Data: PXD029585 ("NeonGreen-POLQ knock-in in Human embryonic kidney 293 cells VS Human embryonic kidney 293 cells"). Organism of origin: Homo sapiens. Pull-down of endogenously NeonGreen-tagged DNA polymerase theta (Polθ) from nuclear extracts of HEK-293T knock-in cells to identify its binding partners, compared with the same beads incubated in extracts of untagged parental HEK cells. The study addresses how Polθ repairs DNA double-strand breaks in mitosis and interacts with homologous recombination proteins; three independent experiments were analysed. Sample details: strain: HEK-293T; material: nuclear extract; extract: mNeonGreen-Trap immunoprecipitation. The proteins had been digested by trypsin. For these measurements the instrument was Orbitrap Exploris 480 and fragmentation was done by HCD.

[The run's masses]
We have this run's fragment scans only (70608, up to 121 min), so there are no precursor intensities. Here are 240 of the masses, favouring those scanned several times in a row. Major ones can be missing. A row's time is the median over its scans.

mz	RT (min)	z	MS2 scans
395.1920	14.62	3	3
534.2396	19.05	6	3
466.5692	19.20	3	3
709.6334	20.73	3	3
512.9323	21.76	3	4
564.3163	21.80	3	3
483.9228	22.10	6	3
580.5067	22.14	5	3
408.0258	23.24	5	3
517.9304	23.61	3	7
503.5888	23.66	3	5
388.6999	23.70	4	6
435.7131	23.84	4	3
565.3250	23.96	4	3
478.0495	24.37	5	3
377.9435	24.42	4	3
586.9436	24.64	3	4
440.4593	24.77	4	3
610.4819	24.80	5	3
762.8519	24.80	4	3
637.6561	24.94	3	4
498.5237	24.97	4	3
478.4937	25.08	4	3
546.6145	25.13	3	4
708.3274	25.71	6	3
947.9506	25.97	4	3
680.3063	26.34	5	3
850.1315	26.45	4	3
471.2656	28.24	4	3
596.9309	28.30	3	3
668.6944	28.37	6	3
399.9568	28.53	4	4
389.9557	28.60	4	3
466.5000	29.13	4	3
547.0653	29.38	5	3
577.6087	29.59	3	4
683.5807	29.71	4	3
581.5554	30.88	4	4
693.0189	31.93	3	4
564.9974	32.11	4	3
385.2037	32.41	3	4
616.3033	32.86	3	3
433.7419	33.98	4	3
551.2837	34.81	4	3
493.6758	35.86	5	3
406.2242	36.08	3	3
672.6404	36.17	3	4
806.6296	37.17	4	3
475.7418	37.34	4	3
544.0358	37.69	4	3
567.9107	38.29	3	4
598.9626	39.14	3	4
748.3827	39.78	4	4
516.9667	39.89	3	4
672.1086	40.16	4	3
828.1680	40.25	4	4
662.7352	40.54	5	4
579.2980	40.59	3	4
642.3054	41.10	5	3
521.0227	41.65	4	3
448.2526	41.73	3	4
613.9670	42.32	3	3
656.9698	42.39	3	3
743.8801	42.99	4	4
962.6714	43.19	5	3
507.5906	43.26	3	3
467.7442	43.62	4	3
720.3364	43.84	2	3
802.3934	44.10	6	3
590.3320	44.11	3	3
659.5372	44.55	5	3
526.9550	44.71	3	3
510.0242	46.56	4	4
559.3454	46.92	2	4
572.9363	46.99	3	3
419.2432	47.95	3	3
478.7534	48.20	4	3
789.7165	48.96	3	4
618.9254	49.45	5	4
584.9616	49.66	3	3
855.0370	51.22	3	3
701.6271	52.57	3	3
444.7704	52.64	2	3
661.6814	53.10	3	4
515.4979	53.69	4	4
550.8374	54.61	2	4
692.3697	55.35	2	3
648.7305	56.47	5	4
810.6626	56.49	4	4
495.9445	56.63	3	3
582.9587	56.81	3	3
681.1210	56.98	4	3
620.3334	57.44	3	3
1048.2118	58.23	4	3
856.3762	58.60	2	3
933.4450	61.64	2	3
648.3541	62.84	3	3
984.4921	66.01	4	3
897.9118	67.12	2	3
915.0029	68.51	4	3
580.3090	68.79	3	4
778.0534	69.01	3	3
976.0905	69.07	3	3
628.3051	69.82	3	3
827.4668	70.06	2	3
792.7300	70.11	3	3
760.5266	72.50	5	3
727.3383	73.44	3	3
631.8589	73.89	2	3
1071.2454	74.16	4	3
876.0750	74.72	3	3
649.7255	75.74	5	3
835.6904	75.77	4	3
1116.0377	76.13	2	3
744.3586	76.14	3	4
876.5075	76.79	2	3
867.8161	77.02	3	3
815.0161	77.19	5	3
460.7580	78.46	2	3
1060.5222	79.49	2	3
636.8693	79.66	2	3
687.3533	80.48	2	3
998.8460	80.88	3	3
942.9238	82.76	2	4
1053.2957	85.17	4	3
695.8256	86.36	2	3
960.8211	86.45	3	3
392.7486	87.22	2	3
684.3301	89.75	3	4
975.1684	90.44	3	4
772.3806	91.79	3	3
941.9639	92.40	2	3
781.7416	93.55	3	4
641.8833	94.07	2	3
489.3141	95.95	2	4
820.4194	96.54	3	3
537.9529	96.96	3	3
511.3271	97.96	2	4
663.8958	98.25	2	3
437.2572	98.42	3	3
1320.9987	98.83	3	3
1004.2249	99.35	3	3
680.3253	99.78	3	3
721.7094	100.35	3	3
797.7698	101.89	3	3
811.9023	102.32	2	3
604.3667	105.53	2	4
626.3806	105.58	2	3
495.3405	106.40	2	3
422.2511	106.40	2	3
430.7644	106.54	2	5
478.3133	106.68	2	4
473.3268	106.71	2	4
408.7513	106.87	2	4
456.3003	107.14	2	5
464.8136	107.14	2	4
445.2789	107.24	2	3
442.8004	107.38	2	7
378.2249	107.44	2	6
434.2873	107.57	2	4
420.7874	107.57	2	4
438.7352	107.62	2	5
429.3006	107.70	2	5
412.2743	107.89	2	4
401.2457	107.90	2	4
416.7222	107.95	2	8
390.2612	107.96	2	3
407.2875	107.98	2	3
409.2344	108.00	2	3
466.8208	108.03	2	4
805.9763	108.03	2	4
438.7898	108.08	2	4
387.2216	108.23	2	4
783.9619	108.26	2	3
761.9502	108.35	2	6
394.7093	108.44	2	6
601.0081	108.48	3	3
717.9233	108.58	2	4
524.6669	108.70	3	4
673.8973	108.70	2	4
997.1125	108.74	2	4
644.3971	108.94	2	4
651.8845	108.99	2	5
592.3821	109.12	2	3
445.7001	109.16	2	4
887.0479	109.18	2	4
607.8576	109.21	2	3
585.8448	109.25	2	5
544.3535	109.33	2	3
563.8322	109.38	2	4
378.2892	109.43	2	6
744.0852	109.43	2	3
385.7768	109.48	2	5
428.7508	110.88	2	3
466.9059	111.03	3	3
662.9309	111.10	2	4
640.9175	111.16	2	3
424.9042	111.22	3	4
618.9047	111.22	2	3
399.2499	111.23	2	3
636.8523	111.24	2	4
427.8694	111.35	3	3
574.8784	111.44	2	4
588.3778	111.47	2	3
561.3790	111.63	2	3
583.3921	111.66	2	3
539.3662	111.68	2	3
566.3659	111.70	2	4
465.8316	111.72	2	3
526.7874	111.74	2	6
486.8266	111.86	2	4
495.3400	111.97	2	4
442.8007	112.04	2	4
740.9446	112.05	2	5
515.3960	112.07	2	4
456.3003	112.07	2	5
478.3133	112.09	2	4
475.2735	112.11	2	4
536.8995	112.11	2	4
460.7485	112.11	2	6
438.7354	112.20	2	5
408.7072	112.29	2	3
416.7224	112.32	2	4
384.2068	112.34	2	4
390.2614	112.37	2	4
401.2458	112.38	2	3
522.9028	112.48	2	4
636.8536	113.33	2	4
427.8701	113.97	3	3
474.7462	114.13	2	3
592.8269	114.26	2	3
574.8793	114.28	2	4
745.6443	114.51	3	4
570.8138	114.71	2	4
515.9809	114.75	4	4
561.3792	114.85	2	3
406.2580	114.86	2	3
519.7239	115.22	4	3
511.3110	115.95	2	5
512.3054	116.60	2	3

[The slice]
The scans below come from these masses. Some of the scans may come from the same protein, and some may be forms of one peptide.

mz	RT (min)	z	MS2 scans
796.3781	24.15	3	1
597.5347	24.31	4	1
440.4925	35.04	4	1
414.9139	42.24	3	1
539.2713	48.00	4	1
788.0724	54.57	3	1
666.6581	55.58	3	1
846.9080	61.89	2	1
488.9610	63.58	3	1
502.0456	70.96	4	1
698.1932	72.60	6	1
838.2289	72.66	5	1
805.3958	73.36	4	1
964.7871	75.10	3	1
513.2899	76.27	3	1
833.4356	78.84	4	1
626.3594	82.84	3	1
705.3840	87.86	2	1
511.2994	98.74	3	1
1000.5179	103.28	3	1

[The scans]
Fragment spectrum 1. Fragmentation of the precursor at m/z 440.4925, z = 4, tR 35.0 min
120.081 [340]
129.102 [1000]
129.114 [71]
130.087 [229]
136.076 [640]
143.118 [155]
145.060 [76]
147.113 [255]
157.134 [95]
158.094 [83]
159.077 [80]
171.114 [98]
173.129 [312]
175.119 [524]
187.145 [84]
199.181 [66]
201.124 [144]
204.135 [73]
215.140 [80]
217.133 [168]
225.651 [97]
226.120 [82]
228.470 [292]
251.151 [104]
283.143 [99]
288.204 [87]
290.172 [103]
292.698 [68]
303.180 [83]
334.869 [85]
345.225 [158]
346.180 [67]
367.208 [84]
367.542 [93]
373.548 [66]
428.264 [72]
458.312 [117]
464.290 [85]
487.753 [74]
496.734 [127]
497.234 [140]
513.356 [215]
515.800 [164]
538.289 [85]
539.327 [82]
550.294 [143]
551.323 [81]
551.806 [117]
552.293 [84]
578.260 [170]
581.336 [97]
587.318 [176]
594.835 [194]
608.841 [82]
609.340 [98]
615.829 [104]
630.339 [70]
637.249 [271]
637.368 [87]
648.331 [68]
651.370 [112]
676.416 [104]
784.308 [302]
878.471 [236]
Candidates:
1) LGNKSPNGISDYPKIR (prob. 0.90)
Protein: Sentrin-specific protease 2 (SENP2, Q9HC62)
Ions assigned: 136.08 imm. Y | 175.12 y1 | 878.47 y7 | 513.36 y4 | 143.12 a2 | 676.42 y5 | 290.17 b6-18(2+) | 171.11 b2 | 288.20 y2 | 158.09 y1-17 | 129.11 imm. R | 630.34 y11(2+)

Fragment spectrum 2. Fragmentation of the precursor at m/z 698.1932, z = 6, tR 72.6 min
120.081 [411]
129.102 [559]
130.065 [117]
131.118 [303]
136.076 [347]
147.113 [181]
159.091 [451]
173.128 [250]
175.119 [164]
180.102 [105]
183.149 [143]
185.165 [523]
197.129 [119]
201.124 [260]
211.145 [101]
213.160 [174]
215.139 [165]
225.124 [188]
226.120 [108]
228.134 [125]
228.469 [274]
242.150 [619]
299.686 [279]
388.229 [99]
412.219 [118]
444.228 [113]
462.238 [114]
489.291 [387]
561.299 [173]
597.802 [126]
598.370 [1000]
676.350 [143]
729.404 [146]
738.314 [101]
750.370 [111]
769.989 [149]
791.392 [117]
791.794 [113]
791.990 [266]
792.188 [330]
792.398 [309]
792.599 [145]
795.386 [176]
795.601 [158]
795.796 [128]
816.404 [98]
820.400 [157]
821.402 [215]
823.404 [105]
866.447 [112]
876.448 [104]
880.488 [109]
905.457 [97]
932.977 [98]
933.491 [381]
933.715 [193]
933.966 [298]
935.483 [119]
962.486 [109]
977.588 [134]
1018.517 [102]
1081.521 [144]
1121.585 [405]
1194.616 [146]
Candidates:
1) LQWPGKEPQVTFPIKEPSCSSLWTSHVPASHMPLAAAR (prob. 0.60)
Protein: WD repeat-containing protein 25 (WDR25, Q64LD2), if the peptide is right
Ions assigned: 598.37 y6 | 242.15 b2 | 159.09 imm. W | 120.08 imm. F | 1121.59 y11 | 299.69 y6(2+) | 225.12 b2-17 | 561.30 y11(2+) | 175.12 y1 | 729.40 y7 | 935.48 y9-18 | 412.22 int PGKE | 866.45 y16(2+) | 388.23 y4

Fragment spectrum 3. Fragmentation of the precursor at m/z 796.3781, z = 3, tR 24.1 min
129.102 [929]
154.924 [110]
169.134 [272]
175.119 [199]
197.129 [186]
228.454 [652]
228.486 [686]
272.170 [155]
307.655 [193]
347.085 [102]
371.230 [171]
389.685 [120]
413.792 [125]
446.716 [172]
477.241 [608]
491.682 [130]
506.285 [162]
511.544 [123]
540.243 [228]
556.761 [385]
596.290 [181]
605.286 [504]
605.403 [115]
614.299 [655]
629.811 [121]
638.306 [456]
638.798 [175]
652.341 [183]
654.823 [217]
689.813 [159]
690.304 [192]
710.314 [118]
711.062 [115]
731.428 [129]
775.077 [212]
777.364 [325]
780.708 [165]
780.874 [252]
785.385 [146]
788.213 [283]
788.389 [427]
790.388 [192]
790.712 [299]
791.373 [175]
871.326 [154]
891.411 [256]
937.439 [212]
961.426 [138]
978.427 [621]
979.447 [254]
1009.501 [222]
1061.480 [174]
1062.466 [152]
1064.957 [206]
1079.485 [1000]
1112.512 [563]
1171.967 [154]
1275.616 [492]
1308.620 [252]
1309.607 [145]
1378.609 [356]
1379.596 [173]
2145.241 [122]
Candidates:
1) LKESGHGNSVCPVTSNYHSSQR (prob. 0.95)
Protein: Sentrin-specific protease 2 (SENP2, Q9HC62)
Ions assigned: 1079.49 y9 | 614.30 y5 | 978.43 y8 | 477.24 y4 | 1112.51 b11 | 605.29 b12(2+) | 1275.62 y11 | 638.31 y11(2+) | 556.76 b11(2+) | 1378.61 y12 | 777.36 y6 | 790.71 precursor-17(3+) | 169.13 int PV-28 | 891.41 y7 | 1308.62 b13 | 540.24 y9(2+) | 1009.50 b10 | 654.82 b13(2+) | 1064.96 y20-17(2+) | 175.12 y1 | 307.66 y5(2+) | 197.13 int PV | 652.34 b6 | 596.29 y5-18 | 1061.48 y9-18 | 446.72 b9-18(2+) | 371.23 b3 | 689.81 y12(2+) | 1062.47 y9-17 | 961.43 y8-17

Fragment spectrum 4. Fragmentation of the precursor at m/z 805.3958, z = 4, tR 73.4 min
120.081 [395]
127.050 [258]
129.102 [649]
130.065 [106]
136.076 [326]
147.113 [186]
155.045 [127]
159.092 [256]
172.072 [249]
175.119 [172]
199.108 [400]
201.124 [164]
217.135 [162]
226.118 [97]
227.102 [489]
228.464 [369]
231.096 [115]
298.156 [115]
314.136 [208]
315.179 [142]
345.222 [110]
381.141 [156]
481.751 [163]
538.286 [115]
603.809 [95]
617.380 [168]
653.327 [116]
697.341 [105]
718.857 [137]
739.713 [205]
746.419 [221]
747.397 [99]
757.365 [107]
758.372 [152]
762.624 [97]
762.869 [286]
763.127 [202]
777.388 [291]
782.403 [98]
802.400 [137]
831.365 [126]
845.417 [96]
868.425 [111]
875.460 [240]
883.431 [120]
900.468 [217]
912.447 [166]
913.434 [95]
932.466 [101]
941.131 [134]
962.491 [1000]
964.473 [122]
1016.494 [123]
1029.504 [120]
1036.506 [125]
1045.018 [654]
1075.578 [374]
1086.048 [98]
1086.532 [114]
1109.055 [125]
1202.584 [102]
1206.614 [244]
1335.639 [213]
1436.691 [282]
Candidates:
1) GNPESSLMWKPQEQAVTEMISEESGKGLR (prob. 0.99)
Protein: Sentrin-specific protease 2 (SENP2, Q9HC62)
Ions assigned: 962.49 y9 | 1045.02 y19(2+) | 227.10 int PE | 199.11 int PE-28 | 1075.58 y10 | 762.87 y27(4+) isotope | 1436.69 y13 | 159.09 imm. W | 172.07 b2 | 1206.61 y11 | 875.46 y8 | 746.42 y7 | 1335.64 y12 | 314.14 int PES | 739.71 y20(3+) | 175.12 y1 | 617.38 y6 | 201.12 int SL | 481.75 y9(2+) | 381.14 b4-17 | 315.18 int WK | 718.86 y13(2+) | 941.13 y25(3+) | 155.05 b2-17 | 1036.51 y19-17(2+) | 1109.06 y20(2+) | 1016.49 y27(3+) | 883.43 b16-17(2+) | 653.33 int PQEQAV | 231.10 int TE | 538.29 y10(2+) | 345.22 y3 | 932.47 y17(2+) | 762.62 y27(4+) | 226.12 int PQ | 845.42 y22(3+) | 603.81 y11(2+)

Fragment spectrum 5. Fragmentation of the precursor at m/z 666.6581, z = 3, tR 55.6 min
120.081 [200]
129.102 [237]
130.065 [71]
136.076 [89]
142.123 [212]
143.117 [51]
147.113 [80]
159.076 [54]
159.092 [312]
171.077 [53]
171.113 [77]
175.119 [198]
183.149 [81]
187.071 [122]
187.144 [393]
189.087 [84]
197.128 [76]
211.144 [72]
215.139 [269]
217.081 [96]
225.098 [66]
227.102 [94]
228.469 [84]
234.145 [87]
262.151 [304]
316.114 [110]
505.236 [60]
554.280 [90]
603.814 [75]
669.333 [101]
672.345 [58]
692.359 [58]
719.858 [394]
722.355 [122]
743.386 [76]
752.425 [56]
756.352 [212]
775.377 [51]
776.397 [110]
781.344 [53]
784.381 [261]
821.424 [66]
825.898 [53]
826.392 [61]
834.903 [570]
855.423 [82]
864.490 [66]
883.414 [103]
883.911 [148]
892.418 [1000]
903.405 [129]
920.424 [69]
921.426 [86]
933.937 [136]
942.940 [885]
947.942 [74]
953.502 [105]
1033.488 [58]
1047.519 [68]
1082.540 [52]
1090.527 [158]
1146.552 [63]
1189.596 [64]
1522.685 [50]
Candidates:
1) ITDTETMVGIRFENESR (prob. 0.99)
Protein: Sentrin-specific protease 2 (SENP2, Q9HC62)
Ions assigned: 892.42 y15(2+) | 942.94 y16(2+) | 834.90 y14(2+) | 719.86 y12(2+) | 187.14 a2 | 262.15 y2 | 215.14 b2 | 784.38 y13(2+) | 120.08 imm. F | 175.12 y1 | 1090.53 y9-17 | 883.91 y15-17(2+) | 933.94 y16-18(2+) | 883.41 y15-18(2+) | 669.33 y11(2+) | 217.08 int TD | 554.28 y9(2+) | 189.09 int TD-28 | 171.11 int GI | 197.13 b2-18 | 603.81 y10(2+) | 920.42 y7-17 | 1189.60 y10-17 | 826.39 y14-17(2+) | 505.24 y4 | 781.34 y6 | 825.90 y14-18(2+) | 775.38 y13-18(2+) | 143.12 int GI-28

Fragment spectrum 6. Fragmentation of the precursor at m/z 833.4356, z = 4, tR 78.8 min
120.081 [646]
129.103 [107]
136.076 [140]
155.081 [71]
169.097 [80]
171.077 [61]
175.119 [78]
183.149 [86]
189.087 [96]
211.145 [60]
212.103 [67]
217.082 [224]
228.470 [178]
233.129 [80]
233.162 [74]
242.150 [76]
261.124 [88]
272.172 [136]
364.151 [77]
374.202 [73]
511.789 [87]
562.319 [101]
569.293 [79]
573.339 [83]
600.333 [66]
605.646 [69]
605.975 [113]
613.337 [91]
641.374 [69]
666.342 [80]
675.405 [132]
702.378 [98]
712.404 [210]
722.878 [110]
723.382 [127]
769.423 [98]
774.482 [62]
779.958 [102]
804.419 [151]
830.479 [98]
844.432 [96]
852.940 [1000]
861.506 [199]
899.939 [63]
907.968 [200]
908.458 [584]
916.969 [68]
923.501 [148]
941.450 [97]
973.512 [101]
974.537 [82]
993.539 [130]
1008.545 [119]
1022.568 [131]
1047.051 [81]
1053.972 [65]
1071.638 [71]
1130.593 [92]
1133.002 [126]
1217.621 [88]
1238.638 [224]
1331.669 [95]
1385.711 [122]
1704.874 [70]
Candidates:
1) APAPLYVGPGVSEFIQPYLNSHYKETTVPR (prob. 0.99)
Protein: WD repeat-containing protein 25 (WDR25, Q64LD2)
Ions assigned: 852.94 y14(2+) | 120.08 imm. F | 908.46 y15-17(2+) | 217.08 int SE | 1238.64 b13 | 712.40 b7 | 907.97 y15-18(2+) | 804.42 y13(2+) | 923.50 b10 | 136.08 imm. Y | 272.17 y2 | 1022.57 b11 | 993.54 y8 | 723.38 y12(2+) isotope | 1385.71 b14 | 722.88 y12(2+) | 973.51 y16(2+) | 830.48 y7 | 769.42 b8 | 702.38 y6 | 844.43 y14-17(2+) | 189.09 int SE-28 | 1331.67 y11 | 1130.59 y9 | 613.34 b6 | 261.12 int PY | 1217.62 y10 | 183.15 int PL-28 | 573.34 y5 | 1047.05 y17(2+) | 233.13 int PY-28 | 666.34 y11(2+) | 169.10 b2 | 175.12 y1 | 364.15 int SEF | 242.15 int IQ | 155.08 int GP | 1704.87 y14 | 916.97 y15(2+) | 212.10 int GPG | 211.15 int PL

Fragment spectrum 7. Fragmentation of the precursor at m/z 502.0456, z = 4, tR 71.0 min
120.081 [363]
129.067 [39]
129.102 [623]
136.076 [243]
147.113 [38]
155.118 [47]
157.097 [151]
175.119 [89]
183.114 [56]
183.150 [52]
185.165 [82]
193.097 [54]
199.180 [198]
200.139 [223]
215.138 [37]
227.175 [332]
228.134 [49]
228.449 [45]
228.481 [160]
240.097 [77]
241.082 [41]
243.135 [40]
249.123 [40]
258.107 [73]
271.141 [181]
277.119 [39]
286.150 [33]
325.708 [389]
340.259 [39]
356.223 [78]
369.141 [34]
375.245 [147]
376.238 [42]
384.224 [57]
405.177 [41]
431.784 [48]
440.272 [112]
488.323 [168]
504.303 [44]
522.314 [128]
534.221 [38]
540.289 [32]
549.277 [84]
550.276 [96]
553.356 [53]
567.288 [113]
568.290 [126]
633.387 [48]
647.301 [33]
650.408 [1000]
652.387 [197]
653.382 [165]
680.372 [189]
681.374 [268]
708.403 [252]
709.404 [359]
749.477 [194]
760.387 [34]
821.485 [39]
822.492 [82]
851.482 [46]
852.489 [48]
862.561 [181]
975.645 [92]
Candidates:
1) GVNLFEQEIILVPIHRK (prob. 0.99)
Protein: Sentrin-specific protease 2 (SENP2, Q9HC62)
Ions assigned: 650.41 y5 | 129.10 a2 | 325.71 y5(2+) | 120.08 imm. F | 227.18 int II | 200.14 int NL-28 | 199.18 int II-28 | 749.48 y6 | 862.56 y7 | 271.14 b3 | 488.32 y8(2+) | 157.10 b2 | 375.25 y6(2+) | 440.27 y3 | 975.65 y8 | 240.10 int EQ-18 | 258.11 int EQ | 384.22 b4 | 553.36 y4 | 228.13 int NL | 431.78 y7(2+) | 633.39 y5-17 | 504.30 int PIHR | 405.18 int FEQ | 243.14 int EI | 249.12 int FE-28 | 277.12 int FE | 340.26 int IIL | 534.22 int FEQE | 147.11 y1 | 215.14 int EI-28
Probable second peptide in the scan: REPPSLLGYLSLR, 3+, precursor 500.96. Ions: 175.12 y1 | 286.15 b2 | 567.29 b5 | 680.37 b6 | 708.40 y6 | 821.49 y7

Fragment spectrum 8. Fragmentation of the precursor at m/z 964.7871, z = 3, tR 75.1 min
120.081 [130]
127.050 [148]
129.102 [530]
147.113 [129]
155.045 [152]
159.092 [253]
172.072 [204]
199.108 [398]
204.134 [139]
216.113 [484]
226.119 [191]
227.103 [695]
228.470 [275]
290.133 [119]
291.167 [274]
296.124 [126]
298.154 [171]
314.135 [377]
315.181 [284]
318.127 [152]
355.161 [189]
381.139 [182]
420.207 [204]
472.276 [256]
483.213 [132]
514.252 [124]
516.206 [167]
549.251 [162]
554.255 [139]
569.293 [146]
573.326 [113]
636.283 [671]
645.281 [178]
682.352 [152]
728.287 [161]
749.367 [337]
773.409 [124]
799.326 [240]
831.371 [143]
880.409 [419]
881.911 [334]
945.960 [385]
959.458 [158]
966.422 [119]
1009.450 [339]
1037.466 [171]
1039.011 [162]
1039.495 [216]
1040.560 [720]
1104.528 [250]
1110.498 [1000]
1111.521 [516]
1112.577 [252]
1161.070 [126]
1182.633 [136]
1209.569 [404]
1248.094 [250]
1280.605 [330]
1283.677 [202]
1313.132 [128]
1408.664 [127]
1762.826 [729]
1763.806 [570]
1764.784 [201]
Relative to scan 4, this peptide measures about 326.21 Da lighter. Shared peaks include scan 4's b2. Shifted by that mass: scan 4's y6 to 291.17 (y3 here), y7 to 420.21 (y4 here), y8 to 549.25 (y5 here), y9 to 636.28 (y6 here), y10 to 749.37 (y7 here).
Candidates:
1) GNPESSLMWKPQEQAVTEMISEESGK (prob. 0.99)
Protein: Sentrin-specific protease 2 (SENP2, Q9HC62)
Ions assigned: 1110.50 y10 | 1762.83 y16 | 227.10 int PE | 636.28 y6 | 129.10 y1-18 | 880.41 y8 | 1209.57 y11 | 199.11 int PE-28 | 945.96 y17(2+) | 314.14 int PES | 1009.45 y9 | 749.37 y7 | 881.91 y16(2+) | 1280.61 y12 | 315.18 int WK | 291.17 y3 | 159.09 imm. W | 1104.53 y19(2+) | 1248.09 y22(2+) | 799.33 b8-17 | 172.07 b2 | 420.21 y4 | 226.12 int PQ | 355.16 int PQE | 381.14 b4-17 | 549.25 y5 | 318.13 int MW | 155.05 b2-17 | 204.13 y2 | 554.26 int PQEQA | 147.11 y1 | 1408.66 y13 | 296.12 int PES-18 | 1161.07 y20(2+) | 514.25 int PESSL | 290.13 int MW-28

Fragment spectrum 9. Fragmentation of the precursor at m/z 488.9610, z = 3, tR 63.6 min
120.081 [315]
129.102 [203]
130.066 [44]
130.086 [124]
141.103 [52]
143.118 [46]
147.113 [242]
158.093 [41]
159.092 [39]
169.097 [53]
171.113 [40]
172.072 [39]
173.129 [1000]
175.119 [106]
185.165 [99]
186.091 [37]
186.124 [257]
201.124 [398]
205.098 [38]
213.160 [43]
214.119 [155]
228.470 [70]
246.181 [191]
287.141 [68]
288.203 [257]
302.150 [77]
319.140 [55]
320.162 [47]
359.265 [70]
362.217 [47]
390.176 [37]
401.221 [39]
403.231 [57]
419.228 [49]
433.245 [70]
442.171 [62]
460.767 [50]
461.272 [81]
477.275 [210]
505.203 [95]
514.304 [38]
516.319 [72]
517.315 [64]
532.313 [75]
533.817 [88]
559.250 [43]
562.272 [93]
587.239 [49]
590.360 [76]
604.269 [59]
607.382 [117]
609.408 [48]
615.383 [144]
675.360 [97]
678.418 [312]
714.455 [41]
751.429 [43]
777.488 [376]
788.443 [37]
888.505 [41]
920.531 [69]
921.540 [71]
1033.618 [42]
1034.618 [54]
Candidates:
1) KVHWSLVVIDLR (prob. 0.90)
Protein: Sentrin-specific protease 2 (SENP2, Q9HC62)
Ions assigned: 288.20 y2 | 615.38 y5 | 175.12 y1 | 516.32 y4 | 403.23 y3 | 751.43 b6 | 158.09 y1-17 | 714.46 y6 | 159.09 imm. W
Probable second peptide in the scan: FGNADVVNVLSSHHLIVK, 4+, precursor 488.02. Ions: 147.11 y1 | 205.10 b2 | 246.18 y2 | 319.14 b3 | 359.27 y3 | 390.18 b4 | 505.20 b5 | 609.41 y5 | 920.53 y8 | 1033.62 y9

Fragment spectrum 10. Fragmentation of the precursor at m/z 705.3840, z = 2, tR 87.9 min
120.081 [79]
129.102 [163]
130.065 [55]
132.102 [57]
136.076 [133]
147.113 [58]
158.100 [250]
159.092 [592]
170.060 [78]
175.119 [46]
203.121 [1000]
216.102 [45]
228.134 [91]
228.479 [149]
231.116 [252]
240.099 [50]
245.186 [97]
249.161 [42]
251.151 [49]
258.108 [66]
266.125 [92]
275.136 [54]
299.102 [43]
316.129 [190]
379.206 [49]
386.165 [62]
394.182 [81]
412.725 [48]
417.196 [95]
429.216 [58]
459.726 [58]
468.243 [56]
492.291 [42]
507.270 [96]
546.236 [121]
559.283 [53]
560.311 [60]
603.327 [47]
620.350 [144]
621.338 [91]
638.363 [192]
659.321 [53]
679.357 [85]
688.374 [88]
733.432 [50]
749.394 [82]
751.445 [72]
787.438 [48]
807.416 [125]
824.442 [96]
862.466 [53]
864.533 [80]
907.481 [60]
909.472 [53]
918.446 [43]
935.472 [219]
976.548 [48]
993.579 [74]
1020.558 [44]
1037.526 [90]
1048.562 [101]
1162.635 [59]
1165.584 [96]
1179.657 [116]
Candidates:
1) MVWEILHQQLL (prob. 0.99)
Protein: Sentrin-specific protease 2 (SENP2, Q9HC62)
Ions assigned: 203.12 a2 | 159.09 imm. W | 231.12 b2 | 638.36 y5 | 316.13 int WE | 546.24 b4 | 1179.66 y9 | 245.19 y2 | 1165.58 b9 | 507.27 int LHQQ | 417.20 b3 | 266.13 int HQ | 621.34 y5-17 | 1037.53 b8 | 394.18 int HQQ | 864.53 y7 | 993.58 y8 | 751.45 y6 | 1162.64 y9-17 | 429.22 int WEI | 132.10 y1 | 659.32 b5 | 909.47 b7 | 251.15 int LH | 379.21 int LHQ | 976.55 y8-17 | 492.29 int ILHQ

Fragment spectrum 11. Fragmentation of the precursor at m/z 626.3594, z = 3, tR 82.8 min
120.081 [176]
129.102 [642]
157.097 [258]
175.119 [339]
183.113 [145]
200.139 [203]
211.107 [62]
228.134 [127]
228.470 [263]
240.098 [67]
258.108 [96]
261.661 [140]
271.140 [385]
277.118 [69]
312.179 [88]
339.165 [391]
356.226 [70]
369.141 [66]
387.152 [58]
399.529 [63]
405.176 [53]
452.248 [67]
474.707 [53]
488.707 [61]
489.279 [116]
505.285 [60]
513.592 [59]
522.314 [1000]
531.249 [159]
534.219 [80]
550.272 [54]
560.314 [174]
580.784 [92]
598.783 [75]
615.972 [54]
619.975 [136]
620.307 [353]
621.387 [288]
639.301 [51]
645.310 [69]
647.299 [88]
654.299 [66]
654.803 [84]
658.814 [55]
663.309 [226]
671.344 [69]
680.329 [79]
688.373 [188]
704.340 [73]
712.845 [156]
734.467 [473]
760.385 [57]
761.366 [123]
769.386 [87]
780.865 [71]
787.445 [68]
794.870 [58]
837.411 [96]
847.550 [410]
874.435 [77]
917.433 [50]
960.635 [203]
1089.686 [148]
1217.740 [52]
Against scan 7, this peptide measures about 128.10 Da lighter. The peaks in common include scan 7's b2 and b3. Moved by the same mass, divided by the ion's charge: that scan's y3 to 312.18 (y2 here), y5 to 522.31 (y4 here), y5(2+) to 261.66 (y4(2+) here), y6 to 621.39 (y5 here), y7 to 734.47 (y6 here).
Candidates:
1) GVNLFEQEIILVPIHR (prob. 0.99)
Protein: Sentrin-specific protease 2 (SENP2, Q9HC62)
Ions assigned: 522.31 y4 | 129.10 a2 | 734.47 y6 | 847.55 y7 | 271.14 b3 | 175.12 y1 | 621.39 y5 | 157.10 b2 | 200.14 int NL-28 | 960.64 y8 | 120.08 imm. F | 1089.69 y9 | 261.66 y4(2+) | 228.13 int NL | 258.11 int EQ | 312.18 y2 | 534.22 int FEQE | 277.12 int FE | 240.10 int EQ-18 | 369.14 int EQE-18 | 505.29 y4-17 | 387.15 int EQE | 405.18 int FEQ | 1217.74 y10 | 917.43 b8

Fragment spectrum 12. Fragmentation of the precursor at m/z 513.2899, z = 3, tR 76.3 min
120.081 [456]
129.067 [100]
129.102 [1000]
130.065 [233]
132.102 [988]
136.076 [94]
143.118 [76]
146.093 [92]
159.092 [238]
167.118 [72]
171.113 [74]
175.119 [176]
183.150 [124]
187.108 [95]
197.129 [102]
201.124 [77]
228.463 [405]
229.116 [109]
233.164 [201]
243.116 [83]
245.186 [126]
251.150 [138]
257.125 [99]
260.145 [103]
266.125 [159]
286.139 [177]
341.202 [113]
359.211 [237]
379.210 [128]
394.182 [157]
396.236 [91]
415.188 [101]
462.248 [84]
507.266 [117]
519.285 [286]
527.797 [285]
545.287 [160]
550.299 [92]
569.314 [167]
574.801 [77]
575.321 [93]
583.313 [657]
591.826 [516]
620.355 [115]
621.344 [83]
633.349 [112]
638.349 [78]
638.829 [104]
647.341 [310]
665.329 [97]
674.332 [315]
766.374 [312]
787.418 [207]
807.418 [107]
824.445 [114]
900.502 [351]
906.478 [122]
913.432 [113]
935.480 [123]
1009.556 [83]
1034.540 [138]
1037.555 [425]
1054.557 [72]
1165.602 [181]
Relative to scan 10, this peptide measures about 128.09 Da heavier. Shared peaks include that scan's y1 and y2. Shifted by that mass: scan 10's b2 to 359.21 (b3 here), b3 to 545.29 (b4 here), b4 to 674.33 (b5 here), b5 to 787.42 (b6 here), b7 to 1037.56 (b8 here).
Candidates:
1) KMVWEILHQQLL (prob. 0.99)
Protein: Sentrin-specific protease 2 (SENP2, Q9HC62)
Ions assigned: 132.10 y1 | 583.31 b9(2+) | 1037.56 b8 | 900.50 b7 | 674.33 b5 | 647.34 b10(2+) | 519.29 b8(2+) | 159.09 imm. W | 359.21 b3 | 787.42 b6 | 545.29 b4 | 266.13 int HQ | 394.18 int HQQ | 251.15 int LH | 379.21 int LHQ | 245.19 y2 | 507.27 int LHQQ | 341.20 b3-18 | 638.83 b10-17(2+) | 260.15 b2 | 257.13 int QQ | 243.12 b2-17 | 621.34 y5-17 | 574.80 b9-17(2+)

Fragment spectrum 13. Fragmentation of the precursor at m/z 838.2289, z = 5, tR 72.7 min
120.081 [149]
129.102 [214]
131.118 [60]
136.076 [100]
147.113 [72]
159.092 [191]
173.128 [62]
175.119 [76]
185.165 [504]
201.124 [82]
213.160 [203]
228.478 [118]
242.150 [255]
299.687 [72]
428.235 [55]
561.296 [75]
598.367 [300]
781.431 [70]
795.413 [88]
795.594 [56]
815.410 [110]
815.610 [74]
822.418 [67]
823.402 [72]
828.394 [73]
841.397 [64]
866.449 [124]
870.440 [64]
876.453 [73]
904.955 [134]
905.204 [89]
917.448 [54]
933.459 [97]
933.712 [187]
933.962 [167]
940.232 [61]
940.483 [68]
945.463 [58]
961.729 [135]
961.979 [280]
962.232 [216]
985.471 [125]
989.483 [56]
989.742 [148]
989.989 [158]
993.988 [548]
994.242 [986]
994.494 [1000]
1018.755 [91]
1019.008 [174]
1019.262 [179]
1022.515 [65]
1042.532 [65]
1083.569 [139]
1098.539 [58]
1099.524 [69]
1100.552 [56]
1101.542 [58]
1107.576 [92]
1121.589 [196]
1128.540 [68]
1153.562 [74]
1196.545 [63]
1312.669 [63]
Candidates:
1) LQWPGKEPQ[Deamidated]VTFPIKEPSCSSLWTSHVPASHMPLAAAR selected as M+2 (prob. 0.30)
2) LQWPGKEPQVTFPIKEPSCSSLWTSHVPASHMPLAAAR selected as M+3 (prob. 0.30)
The 1 Da shift has two readings: isotope or deamidation.
Protein: WD repeat-containing protein 25 (WDR25, Q64LD2), if the peptide is right
Ions assigned (top candidate): 598.37 y6 | 242.15 b2 | 1121.59 y11 | 159.09 imm. W | 120.08 imm. F | 866.45 y16(2+) | 175.12 y1 | 561.30 y11(2+) | 1153.56 y22(2+) | 299.69 y6(2+) | 822.42 b7-17 | 428.24 b3

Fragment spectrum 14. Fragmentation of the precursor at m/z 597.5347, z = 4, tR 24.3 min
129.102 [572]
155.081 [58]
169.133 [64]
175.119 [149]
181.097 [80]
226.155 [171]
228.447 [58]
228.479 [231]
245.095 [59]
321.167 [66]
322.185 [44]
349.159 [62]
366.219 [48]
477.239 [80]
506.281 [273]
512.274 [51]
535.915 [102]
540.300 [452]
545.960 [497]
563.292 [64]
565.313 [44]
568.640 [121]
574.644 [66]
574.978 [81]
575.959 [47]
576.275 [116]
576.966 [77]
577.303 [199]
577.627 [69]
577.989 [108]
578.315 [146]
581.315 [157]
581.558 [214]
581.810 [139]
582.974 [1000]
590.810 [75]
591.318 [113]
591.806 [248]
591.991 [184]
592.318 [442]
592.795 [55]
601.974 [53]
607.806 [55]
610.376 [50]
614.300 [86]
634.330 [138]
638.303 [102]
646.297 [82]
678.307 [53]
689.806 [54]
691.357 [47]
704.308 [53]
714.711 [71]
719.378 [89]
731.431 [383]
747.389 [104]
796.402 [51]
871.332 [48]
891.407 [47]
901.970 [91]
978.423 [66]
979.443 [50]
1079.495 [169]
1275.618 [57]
The same neutral mass as scan 3, at another charge and at about the same time. Recurring here: scan 3's y4, y5, y7, y8, y9, y11, y11(2+) and y12(2+).
Candidates:
1) LKESGHGNSVCPVTSNYHSSQR (prob. 0.90)
Protein: Sentrin-specific protease 2 (SENP2, Q9HC62)
Ions assigned: 1079.50 y9 | 175.12 y1 | 634.33 b6-18 | 638.30 y11(2+) | 614.30 y5 | 646.30 b13-17(2+) | 477.24 y4 | 978.42 y8 | 1275.62 y11 | 689.81 y12(2+) | 891.41 y7 | 691.36 b7-18

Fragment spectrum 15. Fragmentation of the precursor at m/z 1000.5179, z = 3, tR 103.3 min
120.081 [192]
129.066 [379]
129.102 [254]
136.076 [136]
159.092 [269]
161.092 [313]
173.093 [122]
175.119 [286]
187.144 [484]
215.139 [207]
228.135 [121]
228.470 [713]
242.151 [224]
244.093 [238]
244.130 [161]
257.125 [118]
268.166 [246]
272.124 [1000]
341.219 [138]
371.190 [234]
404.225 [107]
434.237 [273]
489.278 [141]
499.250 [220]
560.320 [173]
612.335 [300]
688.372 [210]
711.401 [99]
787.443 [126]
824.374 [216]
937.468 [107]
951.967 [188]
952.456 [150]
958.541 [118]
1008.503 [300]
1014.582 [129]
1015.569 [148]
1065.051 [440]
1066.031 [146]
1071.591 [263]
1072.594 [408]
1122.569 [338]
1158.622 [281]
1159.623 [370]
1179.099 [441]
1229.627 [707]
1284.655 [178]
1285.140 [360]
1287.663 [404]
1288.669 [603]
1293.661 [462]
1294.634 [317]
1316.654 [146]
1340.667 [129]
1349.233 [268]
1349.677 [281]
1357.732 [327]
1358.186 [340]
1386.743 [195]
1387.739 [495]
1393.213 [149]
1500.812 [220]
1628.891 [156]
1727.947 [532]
Candidates:
1) ATIQQTLDILFLREGSEFLSSTDASTR (prob. 0.90)
Protein: WD repeat-containing protein 25 (WDR25, Q64LD2)
Ions assigned: 1229.63 y22(2+) | 1293.66 y23(2+) | 1179.10 y21(2+) | 1065.05 y19(2+) | 1285.14 y23-17(2+) | 1122.57 y20(2+) | 1008.50 y18(2+) | 175.12 y1 | 434.24 y4 | 268.17 b3-18 | 824.37 y8 | 120.08 imm. F | 951.97 y17(2+) | 1284.66 y23-18(2+) | 173.09 b2 | 937.47 y9

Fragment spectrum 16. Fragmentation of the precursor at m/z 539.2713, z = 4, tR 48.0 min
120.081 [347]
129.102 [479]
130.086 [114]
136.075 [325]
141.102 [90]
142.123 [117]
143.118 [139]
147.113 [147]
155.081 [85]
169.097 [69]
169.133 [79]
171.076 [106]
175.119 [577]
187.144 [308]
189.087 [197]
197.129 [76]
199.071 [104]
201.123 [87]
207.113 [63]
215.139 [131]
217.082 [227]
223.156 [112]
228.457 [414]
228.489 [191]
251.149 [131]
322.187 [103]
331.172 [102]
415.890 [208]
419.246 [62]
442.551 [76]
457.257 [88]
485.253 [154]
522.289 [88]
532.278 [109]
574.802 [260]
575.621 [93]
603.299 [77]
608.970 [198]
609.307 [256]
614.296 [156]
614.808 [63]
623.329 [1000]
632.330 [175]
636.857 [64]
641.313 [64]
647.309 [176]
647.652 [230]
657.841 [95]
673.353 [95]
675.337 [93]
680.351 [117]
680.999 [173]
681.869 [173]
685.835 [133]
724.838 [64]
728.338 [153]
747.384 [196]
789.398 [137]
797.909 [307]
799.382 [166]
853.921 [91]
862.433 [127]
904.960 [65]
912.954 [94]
Relative to scan 5, the neutral mass is about 156.10 Da heavier. Shared peaks include scan 5's b2 and y1. Shifted by that mass, divided by the ion's charge: scan 5's y9(2+) to 632.33 (y10(2+) here), y10(2+) to 681.87 (y11(2+) here), y12(2+) to 797.91 (y13(2+) here), y13(2+) to 862.43 (y14(2+) here), y14(2+) to 912.95 (y15(2+) here).
Candidates:
1) ITDTETMVGIRFENESRR (prob. 0.99)
Protein: Sentrin-specific protease 2 (SENP2, Q9HC62)
Ions assigned: 623.33 y10-18(2+) | 175.12 y1 | 120.08 imm. F | 187.14 a2 | 797.91 y13(2+) | 609.31 b11(2+) | 217.08 int TD | 608.97 y15(3+) | 189.09 int TD-28 | 647.31 y16(3+) | 632.33 y10(2+) | 681.87 y11(2+) | 681.00 y17(3+) | 789.40 y13-17(2+) | 215.14 b2 | 862.43 y14(2+) | 532.28 y13(3+) | 199.07 int TD-18 | 331.17 y5(2+) | 673.35 y11-17(2+) | 912.95 y15(2+) | 853.92 y14-17(2+) | 197.13 b2-18

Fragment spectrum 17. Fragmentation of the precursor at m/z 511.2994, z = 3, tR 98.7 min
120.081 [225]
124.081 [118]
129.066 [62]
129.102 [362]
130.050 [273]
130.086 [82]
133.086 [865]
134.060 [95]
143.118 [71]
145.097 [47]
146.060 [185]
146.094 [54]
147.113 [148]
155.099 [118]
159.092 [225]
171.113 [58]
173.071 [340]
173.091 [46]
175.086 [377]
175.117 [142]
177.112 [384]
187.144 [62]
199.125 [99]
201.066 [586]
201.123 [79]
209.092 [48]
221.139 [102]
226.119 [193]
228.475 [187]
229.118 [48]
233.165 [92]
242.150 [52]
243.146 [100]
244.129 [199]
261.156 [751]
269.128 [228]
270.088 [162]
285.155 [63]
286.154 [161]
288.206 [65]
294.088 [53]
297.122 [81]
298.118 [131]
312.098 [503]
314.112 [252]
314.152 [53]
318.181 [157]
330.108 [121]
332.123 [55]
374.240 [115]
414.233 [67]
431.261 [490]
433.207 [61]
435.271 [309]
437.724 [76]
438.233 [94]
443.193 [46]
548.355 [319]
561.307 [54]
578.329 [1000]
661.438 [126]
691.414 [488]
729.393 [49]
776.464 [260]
Candidates:
1) ATIQQTLDILFLR (prob. 0.90)
Protein: WD repeat-containing protein 25 (WDR25, Q64LD2)
Ions assigned: 548.36 y4 | 435.27 y3 | 776.46 y6 | 120.08 imm. F | 175.12 y1 | 661.44 y5 | 414.23 b4 | 288.21 y2 | 145.10 a2 | 173.09 b2

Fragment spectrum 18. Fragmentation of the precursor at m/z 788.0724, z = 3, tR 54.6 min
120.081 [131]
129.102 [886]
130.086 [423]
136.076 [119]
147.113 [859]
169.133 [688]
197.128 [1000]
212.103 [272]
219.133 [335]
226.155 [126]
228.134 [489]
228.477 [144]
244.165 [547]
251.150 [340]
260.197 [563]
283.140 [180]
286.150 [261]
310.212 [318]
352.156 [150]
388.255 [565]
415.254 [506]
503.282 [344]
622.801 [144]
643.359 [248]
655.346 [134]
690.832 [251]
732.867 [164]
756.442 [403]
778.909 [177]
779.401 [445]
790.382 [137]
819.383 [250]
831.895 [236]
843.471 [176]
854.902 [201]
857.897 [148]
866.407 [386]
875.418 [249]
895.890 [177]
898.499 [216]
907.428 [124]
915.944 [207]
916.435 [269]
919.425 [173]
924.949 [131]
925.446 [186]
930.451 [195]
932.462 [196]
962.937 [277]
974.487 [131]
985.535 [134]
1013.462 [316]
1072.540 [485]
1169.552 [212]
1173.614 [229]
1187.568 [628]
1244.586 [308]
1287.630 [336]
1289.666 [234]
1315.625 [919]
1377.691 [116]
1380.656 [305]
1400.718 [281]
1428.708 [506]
Candidates:
1) IHTGEKPYENPNPNASVVPVLS (prob. 0.90)
Protein: Zinc finger protein 627 (ZNF627, Q7L945)
Ions assigned: 415.25 y4 | 1072.54 b20(2+) | 866.41 b16-18(2+) | 251.15 b2 | 219.13 y2 | 310.21 int PVL | 1380.66 b12 | 916.44 b17-17(2+) | 690.83 b12(2+) | 875.42 b16(2+) | 831.90 b15(2+) | 1289.67 y13-18 | 1169.55 b10 | 915.94 b17-18(2+) | 925.45 b17(2+) isotope | 283.14 int PNA | 924.95 b17(2+) | 974.49 b18(2+) | 136.08 imm. Y
Probable second peptide in the scan: REPFLLSGGDDGALK, 2+, precursor 787.91. Ions: 147.11 y1 | 260.20 y2 | 286.15 b2 | 388.26 y4 | 503.28 y5 | 643.36 b5 | 756.44 b6 | 819.38 y9 | 843.47 b7 | 932.46 y10 | 1187.57 b11 | 1244.59 b12 | 1315.63 b13 | 1428.71 b14

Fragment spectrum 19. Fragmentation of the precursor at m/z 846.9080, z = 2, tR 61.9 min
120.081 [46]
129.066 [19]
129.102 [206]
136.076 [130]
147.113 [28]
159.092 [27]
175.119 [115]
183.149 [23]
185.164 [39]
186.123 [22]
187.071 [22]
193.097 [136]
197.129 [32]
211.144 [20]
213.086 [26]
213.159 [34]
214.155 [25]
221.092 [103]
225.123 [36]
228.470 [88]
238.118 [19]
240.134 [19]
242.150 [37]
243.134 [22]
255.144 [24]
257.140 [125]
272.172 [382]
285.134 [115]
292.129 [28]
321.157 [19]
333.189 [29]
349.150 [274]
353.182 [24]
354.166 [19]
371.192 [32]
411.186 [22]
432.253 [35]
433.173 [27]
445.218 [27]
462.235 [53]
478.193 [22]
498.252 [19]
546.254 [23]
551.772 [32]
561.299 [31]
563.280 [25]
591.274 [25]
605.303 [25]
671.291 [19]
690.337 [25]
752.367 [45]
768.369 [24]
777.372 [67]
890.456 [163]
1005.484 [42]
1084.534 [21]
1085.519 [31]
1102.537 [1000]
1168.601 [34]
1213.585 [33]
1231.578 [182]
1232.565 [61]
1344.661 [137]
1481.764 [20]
Candidates:
1) GYQLEPDLSEEVSAR (prob. 0.99)
Protein: Sentrin-specific protease 2 (SENP2, Q9HC62)
Ions assigned: 1102.54 y10 | 349.15 b3 | 1231.58 y11 | 890.46 y8 | 1344.66 y12 | 193.10 a2 | 136.08 imm. Y | 175.12 y1 | 221.09 b2 | 777.37 y7 | 462.24 b4 | 1005.48 y9 | 242.15 int QL | 225.12 int LE-18 | 432.25 y4 | 551.77 y10(2+) | 371.19 int QLE | 1085.52 y10-17 | 561.30 y5 | 333.19 y3 | 292.13 int YQ | 213.09 int PD | 690.34 y6 | 563.28 a5 | 591.27 b5 | 214.16 int QL-28 | 353.18 int QLE-18 | 243.13 int LE | 1084.53 y10-18 | 671.29 int PDLSEE | 321.16 a3

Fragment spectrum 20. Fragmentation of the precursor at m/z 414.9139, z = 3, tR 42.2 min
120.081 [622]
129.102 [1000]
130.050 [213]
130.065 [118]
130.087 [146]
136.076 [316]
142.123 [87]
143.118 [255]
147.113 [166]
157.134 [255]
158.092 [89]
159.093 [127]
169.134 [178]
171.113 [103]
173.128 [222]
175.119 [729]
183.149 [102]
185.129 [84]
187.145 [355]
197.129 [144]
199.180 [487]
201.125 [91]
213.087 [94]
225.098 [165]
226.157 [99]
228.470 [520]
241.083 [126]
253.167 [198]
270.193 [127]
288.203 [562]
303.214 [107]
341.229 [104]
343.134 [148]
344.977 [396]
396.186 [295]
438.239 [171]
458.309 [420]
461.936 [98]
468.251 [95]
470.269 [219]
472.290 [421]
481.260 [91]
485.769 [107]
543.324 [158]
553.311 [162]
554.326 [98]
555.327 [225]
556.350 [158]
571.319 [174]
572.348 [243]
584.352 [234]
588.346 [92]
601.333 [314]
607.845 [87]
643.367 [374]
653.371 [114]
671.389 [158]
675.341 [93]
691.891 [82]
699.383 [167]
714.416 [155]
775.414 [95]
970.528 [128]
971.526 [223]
Candidates:
1) LRLGSGSNGLLR (prob. 0.99)
Protein: Sentrin-specific protease 2 (SENP2, Q9HC62)
Ions assigned: 175.12 y1 | 288.20 y2 | 458.31 y4 | 572.35 y5 | 584.35 b6 | 555.33 y5-17 | 253.17 b2-17 | 699.38 y7-17 | 671.39 b7 | 270.19 b2 | 653.37 b7-18 | 158.09 y1-17

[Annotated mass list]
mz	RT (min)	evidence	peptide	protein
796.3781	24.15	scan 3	LKESGHGNSVCPVTSNYHSSQR	SENP2
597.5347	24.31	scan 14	LKESGHGNSVCPVTSNYHSSQR	SENP2
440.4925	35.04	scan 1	LGNKSPNGISDYPKIR	SENP2
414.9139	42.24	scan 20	LRLGSGSNGLLR	SENP2
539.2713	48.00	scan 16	ITDTETMVGIRFENESRR	SENP2
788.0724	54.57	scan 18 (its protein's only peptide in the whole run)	IHTGEKPYENPNPNASVVPVLS	ZNF627 (rests on one peptide)
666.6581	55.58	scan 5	ITDTETMVGIRFENESR	SENP2
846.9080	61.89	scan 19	GYQLEPDLSEEVSAR	SENP2
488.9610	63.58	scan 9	KVHWSLVVIDLR	SENP2
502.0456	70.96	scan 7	GVNLFEQEIILVPIHRK	SENP2
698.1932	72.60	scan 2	LQWPGKEPQVTFPIKEPSCSSLWTSHVPASHMPLAAAR (uncertain)	WDR25, if the peptide is right
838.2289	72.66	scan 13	LQWPGKEPQ[Deamidated]VTFPIKEPSCSSLWTSHVPASHMPLAAAR selected as M+2 (only a guess)	WDR25, if the peptide is right
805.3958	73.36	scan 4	GNPESSLMWKPQEQAVTEMISEESGKGLR	SENP2
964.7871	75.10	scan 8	GNPESSLMWKPQEQAVTEMISEESGK	SENP2
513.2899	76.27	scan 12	KMVWEILHQQLL	SENP2
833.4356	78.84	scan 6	APAPLYVGPGVSEFIQPYLNSHYKETTVPR	WDR25
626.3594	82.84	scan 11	GVNLFEQEIILVPIHR	SENP2
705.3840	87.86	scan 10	MVWEILHQQLL	SENP2
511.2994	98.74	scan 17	ATIQQTLDILFLR	WDR25
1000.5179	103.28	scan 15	ATIQQTLDILFLREGSEFLSSTDASTR	WDR25

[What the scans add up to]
- Scans 1, 3, 4, 5, 7, 8, 9, 10, 11, 12, 14, 16, 19 and 20: 13 peptides of Sentrin-specific protease 2 (SENP2, Q9HC62). These scans cover residues 119-134, 170-198, 223-244, 296-340, 460-487 and 578-589 of its 589 residues.
- Scans 6, 15 and 17: 3 peptides of WD repeat-containing protein 25 (WDR25, Q64LD2). These scans cover residues 207-236 and 374-400 of its 544 residues. Scans 2 and 13 may belong here too.